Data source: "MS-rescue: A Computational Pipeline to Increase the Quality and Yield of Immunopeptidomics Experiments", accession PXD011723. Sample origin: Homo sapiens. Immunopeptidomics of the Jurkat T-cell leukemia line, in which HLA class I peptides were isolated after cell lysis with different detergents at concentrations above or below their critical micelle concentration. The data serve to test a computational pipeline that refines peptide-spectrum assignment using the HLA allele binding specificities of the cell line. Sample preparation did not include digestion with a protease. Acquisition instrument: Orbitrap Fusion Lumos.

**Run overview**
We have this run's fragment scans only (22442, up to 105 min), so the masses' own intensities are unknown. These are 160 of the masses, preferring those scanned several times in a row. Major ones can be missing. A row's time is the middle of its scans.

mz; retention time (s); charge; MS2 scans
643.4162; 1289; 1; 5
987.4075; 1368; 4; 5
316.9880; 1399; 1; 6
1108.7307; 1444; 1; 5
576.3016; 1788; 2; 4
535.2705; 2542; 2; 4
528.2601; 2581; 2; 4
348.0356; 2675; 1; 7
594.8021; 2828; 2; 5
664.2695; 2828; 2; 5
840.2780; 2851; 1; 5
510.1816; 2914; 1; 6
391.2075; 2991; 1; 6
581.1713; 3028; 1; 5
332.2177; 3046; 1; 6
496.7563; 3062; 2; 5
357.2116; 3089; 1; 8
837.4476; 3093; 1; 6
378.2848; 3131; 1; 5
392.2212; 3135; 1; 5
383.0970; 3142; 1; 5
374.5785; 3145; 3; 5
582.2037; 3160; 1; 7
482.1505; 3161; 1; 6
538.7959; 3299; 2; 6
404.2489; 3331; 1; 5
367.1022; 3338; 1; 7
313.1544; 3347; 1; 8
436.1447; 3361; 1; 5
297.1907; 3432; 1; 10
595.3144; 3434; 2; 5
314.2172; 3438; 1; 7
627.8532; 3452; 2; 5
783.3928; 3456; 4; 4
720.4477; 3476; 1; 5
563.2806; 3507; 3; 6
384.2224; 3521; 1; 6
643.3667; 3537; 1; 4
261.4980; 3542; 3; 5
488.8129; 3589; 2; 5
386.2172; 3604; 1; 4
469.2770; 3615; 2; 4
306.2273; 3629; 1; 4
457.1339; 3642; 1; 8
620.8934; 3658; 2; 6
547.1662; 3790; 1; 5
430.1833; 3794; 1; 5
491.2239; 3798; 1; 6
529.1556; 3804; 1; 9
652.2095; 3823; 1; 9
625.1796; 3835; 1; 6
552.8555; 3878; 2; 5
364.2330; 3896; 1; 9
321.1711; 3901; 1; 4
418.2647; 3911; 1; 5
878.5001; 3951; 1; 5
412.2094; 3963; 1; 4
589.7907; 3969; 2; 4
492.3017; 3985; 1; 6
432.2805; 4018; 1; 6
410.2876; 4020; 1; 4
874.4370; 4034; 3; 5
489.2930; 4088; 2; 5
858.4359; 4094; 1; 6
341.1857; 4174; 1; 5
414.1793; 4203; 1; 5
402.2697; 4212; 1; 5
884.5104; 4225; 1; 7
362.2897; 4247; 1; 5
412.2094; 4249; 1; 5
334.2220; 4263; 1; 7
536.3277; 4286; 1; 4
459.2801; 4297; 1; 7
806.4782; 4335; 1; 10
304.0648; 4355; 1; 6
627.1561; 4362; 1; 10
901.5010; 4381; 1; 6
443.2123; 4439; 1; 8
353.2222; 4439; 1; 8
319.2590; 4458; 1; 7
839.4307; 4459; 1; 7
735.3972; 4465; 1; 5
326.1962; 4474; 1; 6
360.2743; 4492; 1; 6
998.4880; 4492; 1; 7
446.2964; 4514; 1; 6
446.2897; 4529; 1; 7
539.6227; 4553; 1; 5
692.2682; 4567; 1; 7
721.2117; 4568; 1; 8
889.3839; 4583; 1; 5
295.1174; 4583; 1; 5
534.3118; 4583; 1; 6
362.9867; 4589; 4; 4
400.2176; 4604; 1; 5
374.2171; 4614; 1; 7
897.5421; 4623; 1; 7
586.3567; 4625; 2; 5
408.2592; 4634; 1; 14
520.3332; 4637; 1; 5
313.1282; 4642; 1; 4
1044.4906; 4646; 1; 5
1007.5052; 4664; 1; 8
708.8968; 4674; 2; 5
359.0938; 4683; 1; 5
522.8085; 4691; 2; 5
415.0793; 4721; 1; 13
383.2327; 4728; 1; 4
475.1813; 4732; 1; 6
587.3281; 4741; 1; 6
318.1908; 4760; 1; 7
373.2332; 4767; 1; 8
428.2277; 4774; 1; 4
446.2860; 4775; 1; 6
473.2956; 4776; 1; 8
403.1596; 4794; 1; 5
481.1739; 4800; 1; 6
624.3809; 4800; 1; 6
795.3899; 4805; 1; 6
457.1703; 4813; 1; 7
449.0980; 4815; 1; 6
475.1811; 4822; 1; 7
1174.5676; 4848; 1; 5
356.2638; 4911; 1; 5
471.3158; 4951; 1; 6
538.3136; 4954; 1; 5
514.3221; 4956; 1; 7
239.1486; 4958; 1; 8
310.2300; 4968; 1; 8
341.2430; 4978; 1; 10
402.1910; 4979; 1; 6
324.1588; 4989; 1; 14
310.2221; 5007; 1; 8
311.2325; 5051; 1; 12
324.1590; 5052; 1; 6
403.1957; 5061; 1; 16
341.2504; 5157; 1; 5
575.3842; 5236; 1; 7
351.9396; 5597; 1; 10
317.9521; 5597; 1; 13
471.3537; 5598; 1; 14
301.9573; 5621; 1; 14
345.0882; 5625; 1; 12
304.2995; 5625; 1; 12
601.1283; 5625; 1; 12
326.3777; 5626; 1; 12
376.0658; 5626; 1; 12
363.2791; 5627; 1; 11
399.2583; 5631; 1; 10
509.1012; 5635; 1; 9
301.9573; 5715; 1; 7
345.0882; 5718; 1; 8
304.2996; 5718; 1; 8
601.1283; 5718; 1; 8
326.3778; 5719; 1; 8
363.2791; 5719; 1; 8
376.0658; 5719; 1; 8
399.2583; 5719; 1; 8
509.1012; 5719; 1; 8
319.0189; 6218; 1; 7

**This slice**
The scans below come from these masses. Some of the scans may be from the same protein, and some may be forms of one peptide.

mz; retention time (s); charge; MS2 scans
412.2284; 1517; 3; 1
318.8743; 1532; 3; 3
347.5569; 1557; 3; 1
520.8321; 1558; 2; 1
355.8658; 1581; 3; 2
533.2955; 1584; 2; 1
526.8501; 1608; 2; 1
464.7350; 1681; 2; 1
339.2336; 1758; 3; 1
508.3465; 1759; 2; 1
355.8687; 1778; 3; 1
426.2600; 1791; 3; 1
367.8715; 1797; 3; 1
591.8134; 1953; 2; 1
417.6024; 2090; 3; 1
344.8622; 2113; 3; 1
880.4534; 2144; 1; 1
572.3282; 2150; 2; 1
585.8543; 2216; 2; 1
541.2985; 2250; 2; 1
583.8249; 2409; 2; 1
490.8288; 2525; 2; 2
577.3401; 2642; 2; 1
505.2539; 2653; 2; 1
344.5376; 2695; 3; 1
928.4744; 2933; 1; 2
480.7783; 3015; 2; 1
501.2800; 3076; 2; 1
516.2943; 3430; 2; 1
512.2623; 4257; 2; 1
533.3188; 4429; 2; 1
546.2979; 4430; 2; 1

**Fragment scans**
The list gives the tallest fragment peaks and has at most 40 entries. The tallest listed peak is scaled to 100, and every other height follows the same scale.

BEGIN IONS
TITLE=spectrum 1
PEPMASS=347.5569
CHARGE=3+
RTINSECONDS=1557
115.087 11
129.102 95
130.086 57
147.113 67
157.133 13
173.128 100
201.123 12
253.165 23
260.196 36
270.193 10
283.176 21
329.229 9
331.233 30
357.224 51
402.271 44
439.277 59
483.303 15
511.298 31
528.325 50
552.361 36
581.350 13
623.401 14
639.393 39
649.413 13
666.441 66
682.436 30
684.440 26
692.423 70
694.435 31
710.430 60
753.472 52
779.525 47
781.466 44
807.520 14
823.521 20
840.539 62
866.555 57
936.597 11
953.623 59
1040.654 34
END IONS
Fragment ions: 129.102 y1-H2O+; 130.086 y1-NH3+; 147.113 y1+; 173.128 a2+; 201.123 b2+; 260.196 y2+; 270.193 internal LR; 283.176 internal PGK; 329.229 a3+; 331.233 y3+; 357.224 b3+; 402.271 y4+; 439.277 internal RPGK; 483.303 a5+; 511.298 b5+; 639.393 b6+; 682.436 a7+; 684.440 y7+; 692.423 b7-H2O+; 710.430 b7+; 753.472 a8+; 781.466 b8+; 823.521 y8-NH3+; 840.539 y8+; 936.597 y9-NH3+; 953.623 y9+; 1040.654 p+
Rank 1: SLRPGKAALK (99%)
From: Rotatin (RTTN, Q86VV8)

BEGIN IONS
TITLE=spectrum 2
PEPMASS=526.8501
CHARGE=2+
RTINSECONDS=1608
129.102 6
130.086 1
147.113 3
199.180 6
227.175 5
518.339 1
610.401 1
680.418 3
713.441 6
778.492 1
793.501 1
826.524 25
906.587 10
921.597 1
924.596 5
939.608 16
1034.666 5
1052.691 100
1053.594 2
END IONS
Fragment ions: 129.102 y1-H2O+; 130.086 y1-NH3+; 147.113 y1+; 199.180 a2+; 227.175 b2+; 518.339 p-NH3++; 610.401 b5+; 713.441 y6+; 778.492 b7+; 826.524 y7+; 906.587 b8+; 939.608 y8+; 1052.691 p+
Rank 1: ILINRPAKK (99%)
From: U3 small nucleolar RNA-associated protein 15 homolog (UTP15, Q8TED0)

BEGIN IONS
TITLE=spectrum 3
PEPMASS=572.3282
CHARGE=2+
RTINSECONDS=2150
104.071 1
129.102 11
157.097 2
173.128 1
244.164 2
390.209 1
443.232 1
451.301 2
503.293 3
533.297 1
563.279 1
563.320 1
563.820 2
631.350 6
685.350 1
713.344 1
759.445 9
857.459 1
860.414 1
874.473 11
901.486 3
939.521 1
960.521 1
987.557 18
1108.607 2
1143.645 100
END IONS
Fragment ions: 129.102 a2+; 157.097 b2+; 390.209 y3+; 503.293 y4+; 563.320 p-H2O++; 631.350 y5+; 759.445 y6+; 874.473 y7+; 987.557 y8+; 1143.645 p+
Rank 1: GVLDKQITNR (99%)
From: Outer kinetochore KNL1 complex subunit KNL1 (KNL1, Q8NG31)

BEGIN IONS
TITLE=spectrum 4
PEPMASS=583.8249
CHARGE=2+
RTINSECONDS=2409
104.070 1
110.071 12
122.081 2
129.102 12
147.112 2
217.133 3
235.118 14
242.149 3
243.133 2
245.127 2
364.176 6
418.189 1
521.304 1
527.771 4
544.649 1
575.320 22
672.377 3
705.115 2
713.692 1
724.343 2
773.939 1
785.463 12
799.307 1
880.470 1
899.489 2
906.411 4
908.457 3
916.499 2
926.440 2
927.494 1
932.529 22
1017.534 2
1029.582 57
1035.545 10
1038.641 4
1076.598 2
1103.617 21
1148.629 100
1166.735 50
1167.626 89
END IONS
Fragment ions: 110.071 imm H; 235.118 b2+; 242.149 y2-H2O+; 243.133 y2-NH3+; 364.176 b3-H2O+; 672.377 y5+; 785.463 y6+; 932.529 y7+; 1017.534 b8-H2O+; 1029.582 y8+; 1035.545 b8+
Rank 1: HPFLQRQQL (99%)
From: Beta-1,4-galactosyltransferase 3 (B4GALT3, O60512) (or a close relative)

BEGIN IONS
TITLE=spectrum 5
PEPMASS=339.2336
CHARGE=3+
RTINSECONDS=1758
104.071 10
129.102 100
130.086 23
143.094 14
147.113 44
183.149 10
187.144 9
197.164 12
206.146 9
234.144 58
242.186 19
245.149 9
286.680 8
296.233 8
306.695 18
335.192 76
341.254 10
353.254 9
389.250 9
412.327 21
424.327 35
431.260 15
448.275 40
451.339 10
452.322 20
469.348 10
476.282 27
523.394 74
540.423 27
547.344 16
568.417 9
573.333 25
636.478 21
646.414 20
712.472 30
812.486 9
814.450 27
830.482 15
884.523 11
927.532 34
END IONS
Fragment ions: 129.102 y1-H2O+; 130.086 y1-NH3+; 147.113 y1+; 234.144 y2+; 242.186 b2+; 335.192 y3+; 341.254 b6++; 353.254 b3-NH3+; 448.275 y4+; 451.339 b4-H2O+; 452.322 b4-NH3+; 469.348 b4+; 540.423 a5+; 547.344 y5+; 568.417 b5+; 646.414 y6+
Rank 1: KLKVVITSK (99%)
From: 1,4-alpha-glucan-branching enzyme (GBE1, Q04446)

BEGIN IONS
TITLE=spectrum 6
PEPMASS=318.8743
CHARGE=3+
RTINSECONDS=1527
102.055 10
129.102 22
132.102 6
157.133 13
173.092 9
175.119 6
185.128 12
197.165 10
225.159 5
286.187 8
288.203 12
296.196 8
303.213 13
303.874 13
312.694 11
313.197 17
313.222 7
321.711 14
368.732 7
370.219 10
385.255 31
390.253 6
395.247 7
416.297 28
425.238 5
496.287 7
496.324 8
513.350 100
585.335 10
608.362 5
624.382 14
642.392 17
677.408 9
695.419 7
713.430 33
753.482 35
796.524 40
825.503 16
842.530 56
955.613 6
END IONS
Fragment ions: 102.055 imm E; 129.102 y1-H2O+; 157.133 internal LA-CO; 185.128 internal LA; 225.159 b2-NH3+; 286.187 y2-NH3+; 296.196 b3-NH3+; 303.213 y2+; 312.694 y5-H2O++; 313.197 p-NH3+++; 313.222 b3+; 416.297 y3+; 425.238 b4-NH3+; 496.287 internal EPLR; 496.324 y4-NH3+; 513.350 y4+; 624.382 y5-H2O+; 642.392 y5+; 695.419 y6-H2O+; 713.430 y6+
Rank 1: KLAEPLRK (99%)
From: Outer kinetochore KNL1 complex subunit KNL1 (KNL1, Q8NG31)

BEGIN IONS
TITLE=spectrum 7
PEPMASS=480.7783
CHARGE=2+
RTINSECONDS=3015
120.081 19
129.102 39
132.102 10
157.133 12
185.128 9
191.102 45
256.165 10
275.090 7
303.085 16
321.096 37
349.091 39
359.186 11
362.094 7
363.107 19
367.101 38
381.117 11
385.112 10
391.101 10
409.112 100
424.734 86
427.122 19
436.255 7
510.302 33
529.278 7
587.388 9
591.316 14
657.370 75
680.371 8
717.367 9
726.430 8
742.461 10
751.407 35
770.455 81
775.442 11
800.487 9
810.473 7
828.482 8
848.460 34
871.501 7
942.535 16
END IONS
Fragment ions: 120.081 imm F; 191.102 y2+; 436.255 b8++; 510.302 b5+; 529.278 internal PANVF; 657.370 b6+; 742.461 a7+; 770.455 b7+; 871.501 b8+
Rank 1: KPANVFITA (85%) or none of these (15%)
From: Serine/threonine-protein kinase Nek7 (NEK7, Q8TDX7) (or a close relative)

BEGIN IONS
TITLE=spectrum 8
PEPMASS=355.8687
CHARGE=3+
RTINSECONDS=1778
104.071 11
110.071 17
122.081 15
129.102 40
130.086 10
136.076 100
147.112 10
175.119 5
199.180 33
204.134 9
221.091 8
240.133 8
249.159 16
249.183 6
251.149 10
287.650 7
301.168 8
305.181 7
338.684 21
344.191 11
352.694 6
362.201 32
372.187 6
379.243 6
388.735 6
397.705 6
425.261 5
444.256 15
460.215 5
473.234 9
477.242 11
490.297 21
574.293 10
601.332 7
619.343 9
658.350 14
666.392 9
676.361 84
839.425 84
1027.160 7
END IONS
Fragment ions: 129.102 y1-H2O+; 130.086 y1-NH3+; 136.076 imm Y; 147.112 y1+; 199.180 a2+; 204.134 y2+; 221.091 internal YG; 301.168 y6-H2O++; 305.181 y3+; 338.684 y7++; 344.191 y4-H2O+; 362.201 y4+; 372.187 internal GEKG; 490.297 y5+; 601.332 y6-H2O+; 619.343 y6+; 658.350 y7-H2O+; 676.361 y7+; 839.425 y8+
Rank 1: LLYGEKGTGK (99%)
From: Small ribosomal subunit protein mS29 (DAP3, P51398)

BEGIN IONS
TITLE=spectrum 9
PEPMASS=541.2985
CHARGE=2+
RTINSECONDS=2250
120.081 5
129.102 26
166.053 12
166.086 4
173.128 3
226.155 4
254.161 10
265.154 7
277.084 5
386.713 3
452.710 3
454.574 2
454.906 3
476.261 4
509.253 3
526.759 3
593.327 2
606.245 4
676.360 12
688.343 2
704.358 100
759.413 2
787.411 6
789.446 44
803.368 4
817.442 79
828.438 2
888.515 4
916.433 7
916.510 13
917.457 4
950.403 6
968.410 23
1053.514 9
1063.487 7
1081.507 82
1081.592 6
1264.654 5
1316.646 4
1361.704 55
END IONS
Fragment ions: 120.081 imm F; 166.086 y1+; 254.161 b2+; 265.154 y2+; 676.360 a6+; 704.358 b6+; 789.446 a7+; 817.442 b7+; 828.438 y7+; 888.515 a8+; 916.510 b8+; 1081.592 p+
Rank 1: RPHGQQIVF (98%)
From: BTB/POZ domain-containing adapter for CUL3-mediated RhoA degradation protein 1 (KCTD13, Q8WZ19)
Another precursor seems to contribute: LPQHPDVEM[Oxidation], 2+, precursor 541.25. Ions: 166.053 y1+; 476.261 b4+; 606.245 y5+; 688.343 b6+; 787.411 b7+; 968.410 y8+

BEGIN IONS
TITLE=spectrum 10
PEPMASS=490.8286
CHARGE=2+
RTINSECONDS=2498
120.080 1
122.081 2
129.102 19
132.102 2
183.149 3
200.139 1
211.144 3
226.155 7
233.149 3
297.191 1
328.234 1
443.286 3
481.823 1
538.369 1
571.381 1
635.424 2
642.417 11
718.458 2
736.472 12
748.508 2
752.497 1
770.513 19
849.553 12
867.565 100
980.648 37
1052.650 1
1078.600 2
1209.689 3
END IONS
Fragment ions: 132.102 y1+; 183.149 a2+; 200.139 internal KA; 211.144 b2+; 226.155 internal PK; 233.149 y2+; 297.191 internal PKA; 328.234 internal KAK; 443.286 y4+; 481.823 p-H2O++; 538.369 b5+; 571.381 y5+; 635.424 b6+; 642.417 y6+; 748.508 b7+; 752.497 y7-H2O+; 770.513 y7+; 849.553 b8+; 867.565 y8+; 980.648 p+
Rank 1: IPKAKPLTL (99%)
From: Stearoyl-CoA desaturase 5 (SCD5, Q86SK9)

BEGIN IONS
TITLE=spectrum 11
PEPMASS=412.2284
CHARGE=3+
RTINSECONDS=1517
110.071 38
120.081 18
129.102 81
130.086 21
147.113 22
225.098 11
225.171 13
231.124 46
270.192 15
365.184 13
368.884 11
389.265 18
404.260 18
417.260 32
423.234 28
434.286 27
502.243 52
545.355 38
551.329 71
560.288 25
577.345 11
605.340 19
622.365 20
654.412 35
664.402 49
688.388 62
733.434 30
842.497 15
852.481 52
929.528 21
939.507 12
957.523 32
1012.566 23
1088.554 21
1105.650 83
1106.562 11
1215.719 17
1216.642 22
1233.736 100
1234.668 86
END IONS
Fragment ions: 110.071 imm H; 120.081 imm F; 129.102 y1-H2O+; 130.086 y1-NH3+; 147.113 y1+; 270.192 b2+; 365.184 y3+; 389.265 a3+; 417.260 b3+; 502.243 y4+; 577.345 a5+; 605.340 b5+; 733.434 b6+; 852.481 b7-H2O+; 929.528 a8+; 939.507 b8-H2O+; 957.523 b8+; 1234.668 p+
Rank 1: RLFTSKHSMK (99%)
From: Zinc finger protein ZXDC (ZXDC, Q2QGD7)
Another precursor seems to contribute: RIFKHFTRK, 3+, precursor 411.58. Ions: 404.260 y3+; 545.355 b4+; 551.329 y4+; 688.388 y5+

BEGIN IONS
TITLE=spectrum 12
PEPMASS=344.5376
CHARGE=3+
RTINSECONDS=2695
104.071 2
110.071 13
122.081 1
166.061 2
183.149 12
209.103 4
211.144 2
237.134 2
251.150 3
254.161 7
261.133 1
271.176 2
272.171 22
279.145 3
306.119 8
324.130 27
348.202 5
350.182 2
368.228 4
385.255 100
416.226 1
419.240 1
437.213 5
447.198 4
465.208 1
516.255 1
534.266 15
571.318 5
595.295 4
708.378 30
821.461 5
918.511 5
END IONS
Fragment ions: 110.071 imm H; 183.149 a2+; 209.103 internal HA; 211.144 b2+; 251.150 internal IH; 254.161 internal PR; 271.176 y2-NH3+; 324.130 internal HAD; 348.202 internal PIH; 368.228 y3-NH3+; 385.255 y3+; 419.240 internal PIHA; 437.213 internal IHAD; 534.266 internal PIHAD; 571.318 y5+; 708.378 y6+; 821.461 y7+; 918.511 y8+
Rank 1: IPIHADPRL (99%)
From: DNA-directed RNA polymerases I and III subunit RPAC1 (POLR1C, O15160)

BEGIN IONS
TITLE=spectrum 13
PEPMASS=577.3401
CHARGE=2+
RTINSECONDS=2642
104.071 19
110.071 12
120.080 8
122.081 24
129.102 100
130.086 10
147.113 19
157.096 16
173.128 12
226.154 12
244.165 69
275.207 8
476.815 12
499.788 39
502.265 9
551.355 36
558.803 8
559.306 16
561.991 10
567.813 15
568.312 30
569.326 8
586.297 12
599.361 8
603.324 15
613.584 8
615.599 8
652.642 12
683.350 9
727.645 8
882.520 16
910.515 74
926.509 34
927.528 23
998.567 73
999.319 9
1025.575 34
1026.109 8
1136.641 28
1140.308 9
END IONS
Fragment ions: 120.080 imm F; 129.102 y1-H2O+; 130.086 y1-NH3+; 147.113 y1+; 226.154 y2-H2O+; 244.165 y2+; 551.355 y5+; 586.297 b5-NH3+; 603.324 b5+; 683.350 b6-NH3+; 882.520 a8+; 910.515 b8+; 926.509 y8+; 1025.575 y9+
Rank 1: KVNNFPPLPK (99%)
From: Secretory carrier-associated membrane protein 5 (SCAMP5, Q8TAC9)

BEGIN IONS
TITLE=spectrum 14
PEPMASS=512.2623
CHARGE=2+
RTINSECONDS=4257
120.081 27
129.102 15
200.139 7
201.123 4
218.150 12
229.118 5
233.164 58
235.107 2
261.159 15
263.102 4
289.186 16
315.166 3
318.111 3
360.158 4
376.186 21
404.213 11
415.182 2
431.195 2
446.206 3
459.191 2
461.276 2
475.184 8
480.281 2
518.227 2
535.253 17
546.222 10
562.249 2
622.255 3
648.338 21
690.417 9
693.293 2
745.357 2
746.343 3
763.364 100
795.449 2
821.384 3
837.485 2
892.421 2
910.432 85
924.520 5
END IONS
Fragment ions: 120.081 imm F; 200.139 y2-H2O+; 201.123 y2-NH3+; 218.150 y2+; 229.118 internal DL; 233.164 a2+; 235.107 internal FD-CO; 261.159 b2+; 263.102 internal FD; 289.186 y3+; 315.166 internal DAK; 318.111 internal MDA; 360.158 internal DLM; 376.186 b3+; 404.213 y4+; 431.195 internal LMDA; 446.206 internal MDAK; 475.184 internal DLMD; 518.227 y5-NH3+; 535.253 y5+; 648.338 y6+; 745.357 y7-H2O+; 746.343 y7-NH3+; 763.364 y7+; 892.421 y8-H2O+; 910.432 y8+
Rank 1: IFDLMDAKA (99%)
From: Serine/threonine-protein kinase Nek7 (NEK7, Q8TDX7)

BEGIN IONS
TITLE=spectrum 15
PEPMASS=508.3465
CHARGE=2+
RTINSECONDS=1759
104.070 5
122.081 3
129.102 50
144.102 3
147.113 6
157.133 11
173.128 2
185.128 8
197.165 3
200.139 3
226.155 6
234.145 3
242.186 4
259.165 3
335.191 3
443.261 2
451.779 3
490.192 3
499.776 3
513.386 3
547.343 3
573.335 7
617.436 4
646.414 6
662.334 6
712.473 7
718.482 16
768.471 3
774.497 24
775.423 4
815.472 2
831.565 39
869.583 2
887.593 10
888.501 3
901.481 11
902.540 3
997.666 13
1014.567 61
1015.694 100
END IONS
Same neutral mass as scan 5, in a different charge state and at about the same time. The peaks in common include scan 5's b2+, y1+, y2+, y3+, y5+ and y6+.
Fragment ions: 129.102 y1-H2O+; 147.113 y1+; 234.145 y2+; 242.186 b2+; 335.191 y3+; 547.343 y5+; 646.414 y6+; 869.583 b8+; 887.593 y8+
Rank 1: KLKVVITSK (90%)
From: 1,4-alpha-glucan-branching enzyme (GBE1, Q04446)

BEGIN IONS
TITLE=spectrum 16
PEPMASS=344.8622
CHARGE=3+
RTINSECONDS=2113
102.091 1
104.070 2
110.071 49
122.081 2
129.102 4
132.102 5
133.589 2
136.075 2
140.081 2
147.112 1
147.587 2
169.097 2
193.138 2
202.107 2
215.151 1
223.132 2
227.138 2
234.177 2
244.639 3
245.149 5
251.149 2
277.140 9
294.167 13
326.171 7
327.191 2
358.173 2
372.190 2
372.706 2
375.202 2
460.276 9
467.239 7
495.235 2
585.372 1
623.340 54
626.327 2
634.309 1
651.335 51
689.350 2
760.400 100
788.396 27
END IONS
Fragment ions: 110.071 imm H; 132.102 y1+; 136.075 imm Y; 147.587 b2++; 244.639 b4++; 251.149 internal HL; 277.140 b2-NH3+; 294.167 b2+; 326.171 b5++; 358.173 internal PPY; 495.235 internal PPYH; 623.340 a5+; 634.309 b5-NH3+; 651.335 b5+; 760.400 a6+; 788.396 b6+
Rank 1: HRPPYHLL (98%)
From: Enhancer of mRNA-decapping protein 4 (EDC4, Q6P2E9)

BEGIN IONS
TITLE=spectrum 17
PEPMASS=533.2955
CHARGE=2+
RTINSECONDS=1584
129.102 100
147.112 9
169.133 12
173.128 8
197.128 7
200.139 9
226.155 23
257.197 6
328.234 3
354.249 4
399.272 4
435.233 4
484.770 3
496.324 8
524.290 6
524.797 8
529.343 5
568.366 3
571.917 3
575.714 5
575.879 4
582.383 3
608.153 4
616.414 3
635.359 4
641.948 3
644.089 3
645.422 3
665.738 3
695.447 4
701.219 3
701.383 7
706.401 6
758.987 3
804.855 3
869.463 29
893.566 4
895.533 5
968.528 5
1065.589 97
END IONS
Fragment ions: 129.102 y1-H2O+; 147.112 y1+; 169.133 a2+; 197.128 b2+; 435.233 y7++; 484.770 y8++; 524.290 p-H2O++; 635.359 y5+; 706.401 y6+; 869.463 y7+; 968.528 y8+
Rank 1: PVYAHITHK (99%)
From: DDB1- and CUL4-associated factor 12 (DCAF12, Q5T6F0)

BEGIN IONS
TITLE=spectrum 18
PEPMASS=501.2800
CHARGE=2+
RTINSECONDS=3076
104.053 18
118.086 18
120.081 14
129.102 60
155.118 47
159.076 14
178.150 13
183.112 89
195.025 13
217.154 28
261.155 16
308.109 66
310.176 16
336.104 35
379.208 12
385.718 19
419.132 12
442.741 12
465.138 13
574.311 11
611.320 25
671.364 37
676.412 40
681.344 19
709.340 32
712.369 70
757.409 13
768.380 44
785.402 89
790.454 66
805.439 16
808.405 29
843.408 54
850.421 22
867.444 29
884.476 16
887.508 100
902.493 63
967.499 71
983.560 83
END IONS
Fragment ions: 118.086 y1+; 120.081 imm F; 217.154 y2+; 442.741 b8++; 671.364 internal PNGRFV; 676.412 y6+; 757.409 a7+; 768.380 b7-NH3+; 785.402 b7+; 790.454 y7+; 867.444 b8-NH3+; 884.476 b8+; 887.508 y8+
Rank 1: NPNGRFVVV (99%)
From: Coatomer subunit beta' (COPB2, P35606)

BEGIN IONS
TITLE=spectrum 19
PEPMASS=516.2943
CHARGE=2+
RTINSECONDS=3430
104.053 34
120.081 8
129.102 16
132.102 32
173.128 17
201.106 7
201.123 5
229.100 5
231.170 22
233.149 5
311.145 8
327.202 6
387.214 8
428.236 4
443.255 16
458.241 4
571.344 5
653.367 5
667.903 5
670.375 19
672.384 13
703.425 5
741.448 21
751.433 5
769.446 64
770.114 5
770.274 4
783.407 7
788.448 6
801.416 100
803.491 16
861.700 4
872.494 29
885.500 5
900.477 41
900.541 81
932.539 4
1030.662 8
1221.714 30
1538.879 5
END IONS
Fragment ions: 104.053 imm M; 132.102 y1+; 201.106 a2+; 229.100 b2+; 231.170 y2+; 327.202 internal PTK; 458.241 b4+; 670.375 internal PTKTIE; 672.384 b6+; 783.407 b7-H2O+; 801.416 b7+; 803.491 y7+; 872.494 a8+; 900.477 b8+; 900.541 y8+
Rank 1: MPTKTIEVL (99%)
From: Large ribosomal subunit protein mL48 (MRPL48, Q96GC5)

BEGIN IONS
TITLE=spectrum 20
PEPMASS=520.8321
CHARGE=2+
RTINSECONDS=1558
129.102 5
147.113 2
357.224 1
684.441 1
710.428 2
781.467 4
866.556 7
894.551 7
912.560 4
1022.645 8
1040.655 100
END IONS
Same neutral mass as scan 1, at another charge and at about the same time. Recurring here: that scan's b3+, b7+, b8+, y1+ and y7+.
Fragment ions: 129.102 y1-H2O+; 147.113 y1+; 357.224 b3+; 684.441 y7+; 710.428 b7+; 781.467 b8+; 866.556 a9+; 894.551 b9+; 1040.655 p+
Rank 1: SLRPGKAALK (90%)
From: Rotatin (RTTN, Q86VV8)

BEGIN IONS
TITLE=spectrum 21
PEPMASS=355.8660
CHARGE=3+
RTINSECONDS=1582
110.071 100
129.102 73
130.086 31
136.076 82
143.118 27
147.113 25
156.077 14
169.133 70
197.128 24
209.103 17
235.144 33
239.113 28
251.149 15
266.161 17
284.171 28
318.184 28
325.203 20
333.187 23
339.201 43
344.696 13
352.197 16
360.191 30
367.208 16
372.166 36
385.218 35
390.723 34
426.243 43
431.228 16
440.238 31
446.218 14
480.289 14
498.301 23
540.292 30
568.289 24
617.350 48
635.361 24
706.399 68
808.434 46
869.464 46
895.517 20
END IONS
The same neutral mass as scan 17, at another charge and at about the same time. The peaks in common include that scan's b2+, y1+, y5+, y6+ and y7+.
Fragment ions: 110.071 imm H; 129.102 y1-H2O+; 130.086 y1-NH3+; 136.076 imm Y; 147.113 y1+; 169.133 a2+; 197.128 b2+; 209.103 internal AH; 239.113 internal TH; 251.149 internal HI; 266.161 y2-H2O+; 284.171 y2+; 318.184 y5++; 344.696 y6-H2O++; 352.197 internal HIT; 360.191 b3+; 367.208 y3-H2O+; 372.166 internal YAH; 385.218 y3+; 431.228 b4+; 480.289 y4-H2O+; 498.301 y4+; 540.292 a5+; 568.289 b5+; 617.350 y5-H2O+; 635.361 y5+; 706.399 y6+; 869.464 y7+
Rank 1: PVYAHITHK (99%)
From: DDB1- and CUL4-associated factor 12 (DCAF12, Q5T6F0)

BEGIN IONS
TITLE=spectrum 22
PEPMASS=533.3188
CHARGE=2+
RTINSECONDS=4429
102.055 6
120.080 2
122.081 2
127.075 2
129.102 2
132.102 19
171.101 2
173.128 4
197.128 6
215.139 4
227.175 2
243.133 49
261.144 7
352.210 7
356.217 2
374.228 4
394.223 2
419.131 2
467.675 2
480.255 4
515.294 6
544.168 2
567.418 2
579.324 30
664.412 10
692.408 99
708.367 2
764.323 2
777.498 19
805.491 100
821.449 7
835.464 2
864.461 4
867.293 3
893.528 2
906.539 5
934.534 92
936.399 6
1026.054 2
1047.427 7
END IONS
Fragment ions: 102.055 imm E; 132.102 y1+; 227.175 internal IL; 243.133 y2-H2O+; 261.144 y2+; 356.217 y3-H2O+; 374.228 y3+; 480.255 b4+; 579.324 b5+; 664.412 a6+; 692.408 b6+; 777.498 a7+; 805.491 b7+; 906.539 a8+; 934.534 b8+
Rank 1: RPPEVILEL (99%)
From: Dual specificity protein kinase CLK3 (CLK3, P49761)

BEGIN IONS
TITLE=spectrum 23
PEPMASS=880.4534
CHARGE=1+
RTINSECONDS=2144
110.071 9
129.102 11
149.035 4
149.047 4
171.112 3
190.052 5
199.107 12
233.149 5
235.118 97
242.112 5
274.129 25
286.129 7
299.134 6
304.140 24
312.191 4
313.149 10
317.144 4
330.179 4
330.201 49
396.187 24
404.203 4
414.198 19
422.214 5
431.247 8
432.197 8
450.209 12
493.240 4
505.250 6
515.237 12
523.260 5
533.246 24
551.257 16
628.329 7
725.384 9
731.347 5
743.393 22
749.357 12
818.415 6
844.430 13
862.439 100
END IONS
Fragment ions: 110.071 imm H; 171.112 internal TP-CO; 199.107 internal TP; 233.149 y2+; 235.118 b2+; 242.112 internal PSG; 312.191 y3-H2O+; 313.149 internal PSGA; 317.144 internal SGAT; 330.201 y3+; 414.198 internal PSGAT; 422.214 a5+; 431.247 y4+; 432.197 b5-H2O+; 450.209 b5+; 523.260 a6+; 533.246 b6-H2O+; 551.257 b6+; 628.329 y7-H2O+; 725.384 y8-H2O+; 731.347 b8-H2O+; 743.393 y8+; 749.357 b8+; 862.439 p-H2O+
Rank 1: HPSGATPTL (99%)
From: AT-rich interactive domain-containing protein 1B (ARID1B, Q8NFD5)

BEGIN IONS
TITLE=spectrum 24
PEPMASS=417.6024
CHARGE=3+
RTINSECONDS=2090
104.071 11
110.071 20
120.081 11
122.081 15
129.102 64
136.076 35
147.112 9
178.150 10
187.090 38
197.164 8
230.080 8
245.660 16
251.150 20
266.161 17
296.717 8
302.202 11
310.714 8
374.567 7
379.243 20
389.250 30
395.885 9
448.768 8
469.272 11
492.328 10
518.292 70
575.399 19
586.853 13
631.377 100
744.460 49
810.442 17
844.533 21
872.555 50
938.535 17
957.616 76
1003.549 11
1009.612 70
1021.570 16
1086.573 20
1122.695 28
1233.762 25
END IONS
Fragment ions: 110.071 imm H; 245.660 b4-NH3++; 251.150 internal LH; 266.161 internal HK; 302.202 b5-NH3++; 310.714 b5++; 379.243 b3+; 389.250 y3+; 492.328 internal LHKI; 518.292 y4+; 631.377 y5+; 744.460 y6+; 844.533 b7-H2O+; 872.555 y7+; 1009.612 y8+; 1122.695 y9+
Rank 1: KLHKILETRL (99%)
From: Conserved oligomeric Golgi complex subunit 6 (COG6, Q9Y2V7)

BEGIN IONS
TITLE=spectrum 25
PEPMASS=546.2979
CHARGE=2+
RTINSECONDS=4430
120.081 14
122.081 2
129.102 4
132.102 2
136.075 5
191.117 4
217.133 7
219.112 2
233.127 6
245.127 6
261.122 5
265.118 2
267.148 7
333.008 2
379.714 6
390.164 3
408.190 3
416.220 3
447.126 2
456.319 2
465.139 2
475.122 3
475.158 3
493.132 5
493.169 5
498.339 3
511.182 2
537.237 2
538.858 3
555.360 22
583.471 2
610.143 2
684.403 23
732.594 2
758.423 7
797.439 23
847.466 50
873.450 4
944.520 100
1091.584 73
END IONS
Fragment ions: 120.081 imm F; 132.102 y1+; 136.075 imm Y; 217.133 a2+; 233.127 internal PY-CO; 245.127 b2+; 261.122 internal PY; 390.164 internal PYE; 408.190 b3+; 498.339 y4+; 537.237 b4+; 555.360 y5+; 684.403 y6+; 847.466 y7+; 944.520 y8+; 1091.584 p+
Rank 1: FPYEGPLRL (99%)
From: Hexosaminidase D (HEXD, Q8WVB3)

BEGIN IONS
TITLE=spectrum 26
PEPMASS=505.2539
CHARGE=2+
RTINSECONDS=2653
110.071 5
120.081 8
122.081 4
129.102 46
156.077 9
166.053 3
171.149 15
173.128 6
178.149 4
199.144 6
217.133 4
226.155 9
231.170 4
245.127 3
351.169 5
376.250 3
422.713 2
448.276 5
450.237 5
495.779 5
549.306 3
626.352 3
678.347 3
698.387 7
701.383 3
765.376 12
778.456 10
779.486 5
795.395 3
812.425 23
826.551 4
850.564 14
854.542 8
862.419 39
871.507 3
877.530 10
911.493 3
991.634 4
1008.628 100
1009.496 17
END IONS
Fragment ions: 120.081 imm F; 166.053 y1+; 217.133 a2+; 245.127 b2+; 351.169 y3+; 422.713 y8-H2O++; 450.237 y4+; 549.306 y5+; 678.347 y6+; 701.383 y7-CH4SO+; 765.376 y7+; 1009.496 p+
Rank 1: FPSEVVGKM[Oxidation] (99%)
From: Telomere-associated protein RIF1 (RIF1, Q5UIP0)

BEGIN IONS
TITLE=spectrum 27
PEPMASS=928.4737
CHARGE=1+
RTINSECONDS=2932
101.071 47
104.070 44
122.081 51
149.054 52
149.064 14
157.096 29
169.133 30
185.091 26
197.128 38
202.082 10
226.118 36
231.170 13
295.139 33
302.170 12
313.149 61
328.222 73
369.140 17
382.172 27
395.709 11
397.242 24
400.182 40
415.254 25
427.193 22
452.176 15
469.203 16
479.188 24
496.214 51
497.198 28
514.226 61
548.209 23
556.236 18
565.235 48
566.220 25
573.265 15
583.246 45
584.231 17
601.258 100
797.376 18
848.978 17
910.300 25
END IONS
Fragment ions: 101.071 imm Q; 157.096 a2+; 169.133 internal PV-CO; 185.091 b2+; 197.128 internal PV; 202.082 internal SN; 226.118 internal PQ; 231.170 y2+; 313.149 b3+; 328.222 y3+; 382.172 b4-H2O+; 397.242 y4-H2O+; 400.182 b4+; 415.254 y4+; 427.193 internal PQSN; 496.214 b5-H2O+; 497.198 b5-NH3+; 514.226 b5+; 573.265 a6+; 583.246 b6-H2O+; 584.231 b6-NH3+; 601.258 b6+; 797.376 b8+
Rank 1: SPQSNSPVL (99%)
From: Abasic site processing protein HMCES (HMCES, Q96FZ2)

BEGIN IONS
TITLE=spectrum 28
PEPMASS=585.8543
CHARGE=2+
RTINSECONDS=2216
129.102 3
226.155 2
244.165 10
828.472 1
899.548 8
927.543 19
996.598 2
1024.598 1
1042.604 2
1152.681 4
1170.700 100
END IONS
Fragment ions: 129.102 y1-H2O+; 226.155 y2-H2O+; 244.165 y2+; 828.472 b7+; 899.548 a8+; 927.543 b8+; 996.598 y9-H2O+; 1024.598 b9+; 1170.700 p+
Rank 1: RMLEKLGVPK (90%)
From: Allograft inflammatory factor 1 (AIF1, P55008)

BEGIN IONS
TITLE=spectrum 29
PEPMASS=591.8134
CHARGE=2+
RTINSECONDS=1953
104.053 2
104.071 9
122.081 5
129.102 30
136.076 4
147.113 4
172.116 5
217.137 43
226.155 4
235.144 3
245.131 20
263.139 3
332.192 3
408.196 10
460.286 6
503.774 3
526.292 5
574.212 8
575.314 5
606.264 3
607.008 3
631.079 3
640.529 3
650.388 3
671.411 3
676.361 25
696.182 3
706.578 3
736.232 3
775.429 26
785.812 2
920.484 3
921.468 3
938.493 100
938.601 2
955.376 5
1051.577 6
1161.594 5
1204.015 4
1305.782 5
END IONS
Fragment ions: 104.053 imm M; 129.102 y1-H2O+; 136.076 imm Y; 147.113 y1+; 217.137 a2+; 235.144 internal YV-CO; 245.131 b2+; 263.139 internal YV; 332.192 y3+; 408.196 b3+; 460.286 y4+; 526.292 y9++; 575.314 y5+; 676.361 y6+; 775.429 y7+; 920.484 y8-H2O+; 921.468 y8-NH3+; 938.493 y8+; 1051.577 y9+
Rank 1: MIYVTDKGQK (99%)
From: Probable arginine--tRNA ligase, mitochondrial (RARS2, Q5T160)

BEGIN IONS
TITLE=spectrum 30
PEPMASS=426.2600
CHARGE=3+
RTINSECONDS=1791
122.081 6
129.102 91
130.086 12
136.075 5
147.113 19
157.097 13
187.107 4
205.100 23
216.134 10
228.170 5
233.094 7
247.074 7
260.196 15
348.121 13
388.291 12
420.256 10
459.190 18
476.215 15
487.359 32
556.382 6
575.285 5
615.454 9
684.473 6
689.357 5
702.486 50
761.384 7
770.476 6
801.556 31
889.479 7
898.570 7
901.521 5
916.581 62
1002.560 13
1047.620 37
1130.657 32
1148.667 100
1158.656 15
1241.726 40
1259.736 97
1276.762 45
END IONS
Fragment ions: 129.102 y1-H2O+; 130.086 y1-NH3+; 147.113 y1+; 187.107 internal VS; 205.100 internal TM-CO; 216.134 internal SK; 228.170 internal KV; 233.094 internal TM; 247.074 internal MD; 260.196 y2+; 348.121 internal TMD; 388.291 y3+; 420.256 p-H2O+++; 459.190 b4-NH3+; 476.215 b4+; 487.359 y4+; 575.285 b5+; 615.454 y5+; 684.473 y6-H2O+; 702.486 y6+; 801.556 y7+; 889.479 b8+; 898.570 y8-H2O+; 916.581 y8+; 1047.620 y9+; 1130.657 b10+; 1148.667 y10+; 1276.762 p+
Rank 1: KTMDVSKVKLK (99%)
From: RE1-silencing transcription factor (REST, Q13127)

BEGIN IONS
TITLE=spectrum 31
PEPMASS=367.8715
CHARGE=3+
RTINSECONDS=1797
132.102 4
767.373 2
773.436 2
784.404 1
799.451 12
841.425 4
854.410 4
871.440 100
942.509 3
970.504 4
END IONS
Fragment ions: 132.102 y1+; 854.410 b8-NH3+; 871.440 b8+; 942.509 a9+; 970.504 b9+
Rank 1: SPRTRTGDVL (60%) or none of these (40%)
From: Probable ATP-dependent RNA helicase DDX20 (DDX20, Q9UHI6), if the peptide is right

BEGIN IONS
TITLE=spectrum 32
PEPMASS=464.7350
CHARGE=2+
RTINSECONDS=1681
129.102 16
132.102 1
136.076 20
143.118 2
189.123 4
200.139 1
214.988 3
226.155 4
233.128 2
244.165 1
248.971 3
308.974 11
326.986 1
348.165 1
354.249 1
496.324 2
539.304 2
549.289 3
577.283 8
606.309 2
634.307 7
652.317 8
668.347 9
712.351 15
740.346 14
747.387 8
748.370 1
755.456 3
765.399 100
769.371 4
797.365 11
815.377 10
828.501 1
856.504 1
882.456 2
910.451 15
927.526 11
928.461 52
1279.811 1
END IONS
Fragment ions: 132.102 y1+; 136.076 imm Y; 189.123 y2+; 233.128 a2+; 539.304 y5+; 577.283 internal PERGH; 634.307 internal PERGHG; 668.347 y6+; 712.351 a6+; 740.346 b6+; 747.387 y7-H2O+; 748.370 y7-NH3+; 765.399 y7+; 769.371 a7+; 797.365 b7+; 928.461 p+
Rank 1: YPERGHGL (99%)
From: Zinc finger protein Gfi-1 (GFI1, Q99684)

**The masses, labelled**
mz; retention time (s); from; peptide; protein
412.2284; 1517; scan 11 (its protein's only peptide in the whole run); RLFTSKHSMK; ZXDC (rests on one peptide)
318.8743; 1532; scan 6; KLAEPLRK; KNL1
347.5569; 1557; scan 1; SLRPGKAALK; RTTN
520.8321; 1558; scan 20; SLRPGKAALK; RTTN
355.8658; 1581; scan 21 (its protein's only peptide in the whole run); PVYAHITHK; DCAF12 (rests on one peptide)
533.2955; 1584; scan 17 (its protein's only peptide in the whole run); PVYAHITHK; DCAF12 (rests on one peptide)
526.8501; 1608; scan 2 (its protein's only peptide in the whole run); ILINRPAKK; UTP15 (rests on one peptide)
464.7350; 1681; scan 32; YPERGHGL; GFI1
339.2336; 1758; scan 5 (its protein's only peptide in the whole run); KLKVVITSK; GBE1 (rests on one peptide)
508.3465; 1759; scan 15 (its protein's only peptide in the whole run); KLKVVITSK; GBE1 (rests on one peptide)
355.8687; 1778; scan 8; LLYGEKGTGK; DAP3
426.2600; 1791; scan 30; KTMDVSKVKLK; REST
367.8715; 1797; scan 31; SPRTRTGDVL (uncertain); DDX20, if the peptide is right
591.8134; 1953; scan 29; MIYVTDKGQK; RARS2
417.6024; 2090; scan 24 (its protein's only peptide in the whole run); KLHKILETRL; COG6 (rests on one peptide)
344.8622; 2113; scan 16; HRPPYHLL; EDC4
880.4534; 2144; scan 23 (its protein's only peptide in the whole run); HPSGATPTL; ARID1B (rests on one peptide)
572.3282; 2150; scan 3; GVLDKQITNR; KNL1
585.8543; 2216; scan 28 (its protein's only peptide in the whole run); RMLEKLGVPK; AIF1 (rests on one peptide)
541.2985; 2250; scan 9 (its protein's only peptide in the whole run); RPHGQQIVF; KCTD13 (rests on one peptide)
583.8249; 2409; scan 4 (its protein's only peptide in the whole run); HPFLQRQQL; B4GALT3 (or a close relative) (rests on one peptide)
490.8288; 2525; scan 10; IPKAKPLTL; SCD5
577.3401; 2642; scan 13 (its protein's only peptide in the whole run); KVNNFPPLPK; SCAMP5 (rests on one peptide)
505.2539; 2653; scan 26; FPSEVVGKM[Oxidation]; RIF1
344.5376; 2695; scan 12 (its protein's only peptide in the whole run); IPIHADPRL; POLR1C (rests on one peptide)
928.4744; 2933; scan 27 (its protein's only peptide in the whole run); SPQSNSPVL; HMCES (rests on one peptide)
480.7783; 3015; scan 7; KPANVFITA; NEK7 (or a close relative)
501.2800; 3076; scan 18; NPNGRFVVV; COPB2
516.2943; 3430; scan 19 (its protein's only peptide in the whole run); MPTKTIEVL; MRPL48 (rests on one peptide)
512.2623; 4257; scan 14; IFDLMDAKA; NEK7
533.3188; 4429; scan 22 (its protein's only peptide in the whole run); RPPEVILEL; CLK3 (rests on one peptide)
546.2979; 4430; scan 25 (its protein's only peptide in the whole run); FPYEGPLRL; HEXD (rests on one peptide)

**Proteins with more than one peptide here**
- Scans 3 and 6: 2 peptides of Outer kinetochore KNL1 complex subunit KNL1 (KNL1, Q8NG31). These scans cover residues 703-712 and 757-764 of its 2342 residues.
- Scans 7 and 14: 2 peptides of Serine/threonine-protein kinase Nek7 (NEK7, Q8TDX7). These scans cover residues 67-75 and 163-171 of its 302 residues. 1 of the peptides could also come from a close relative.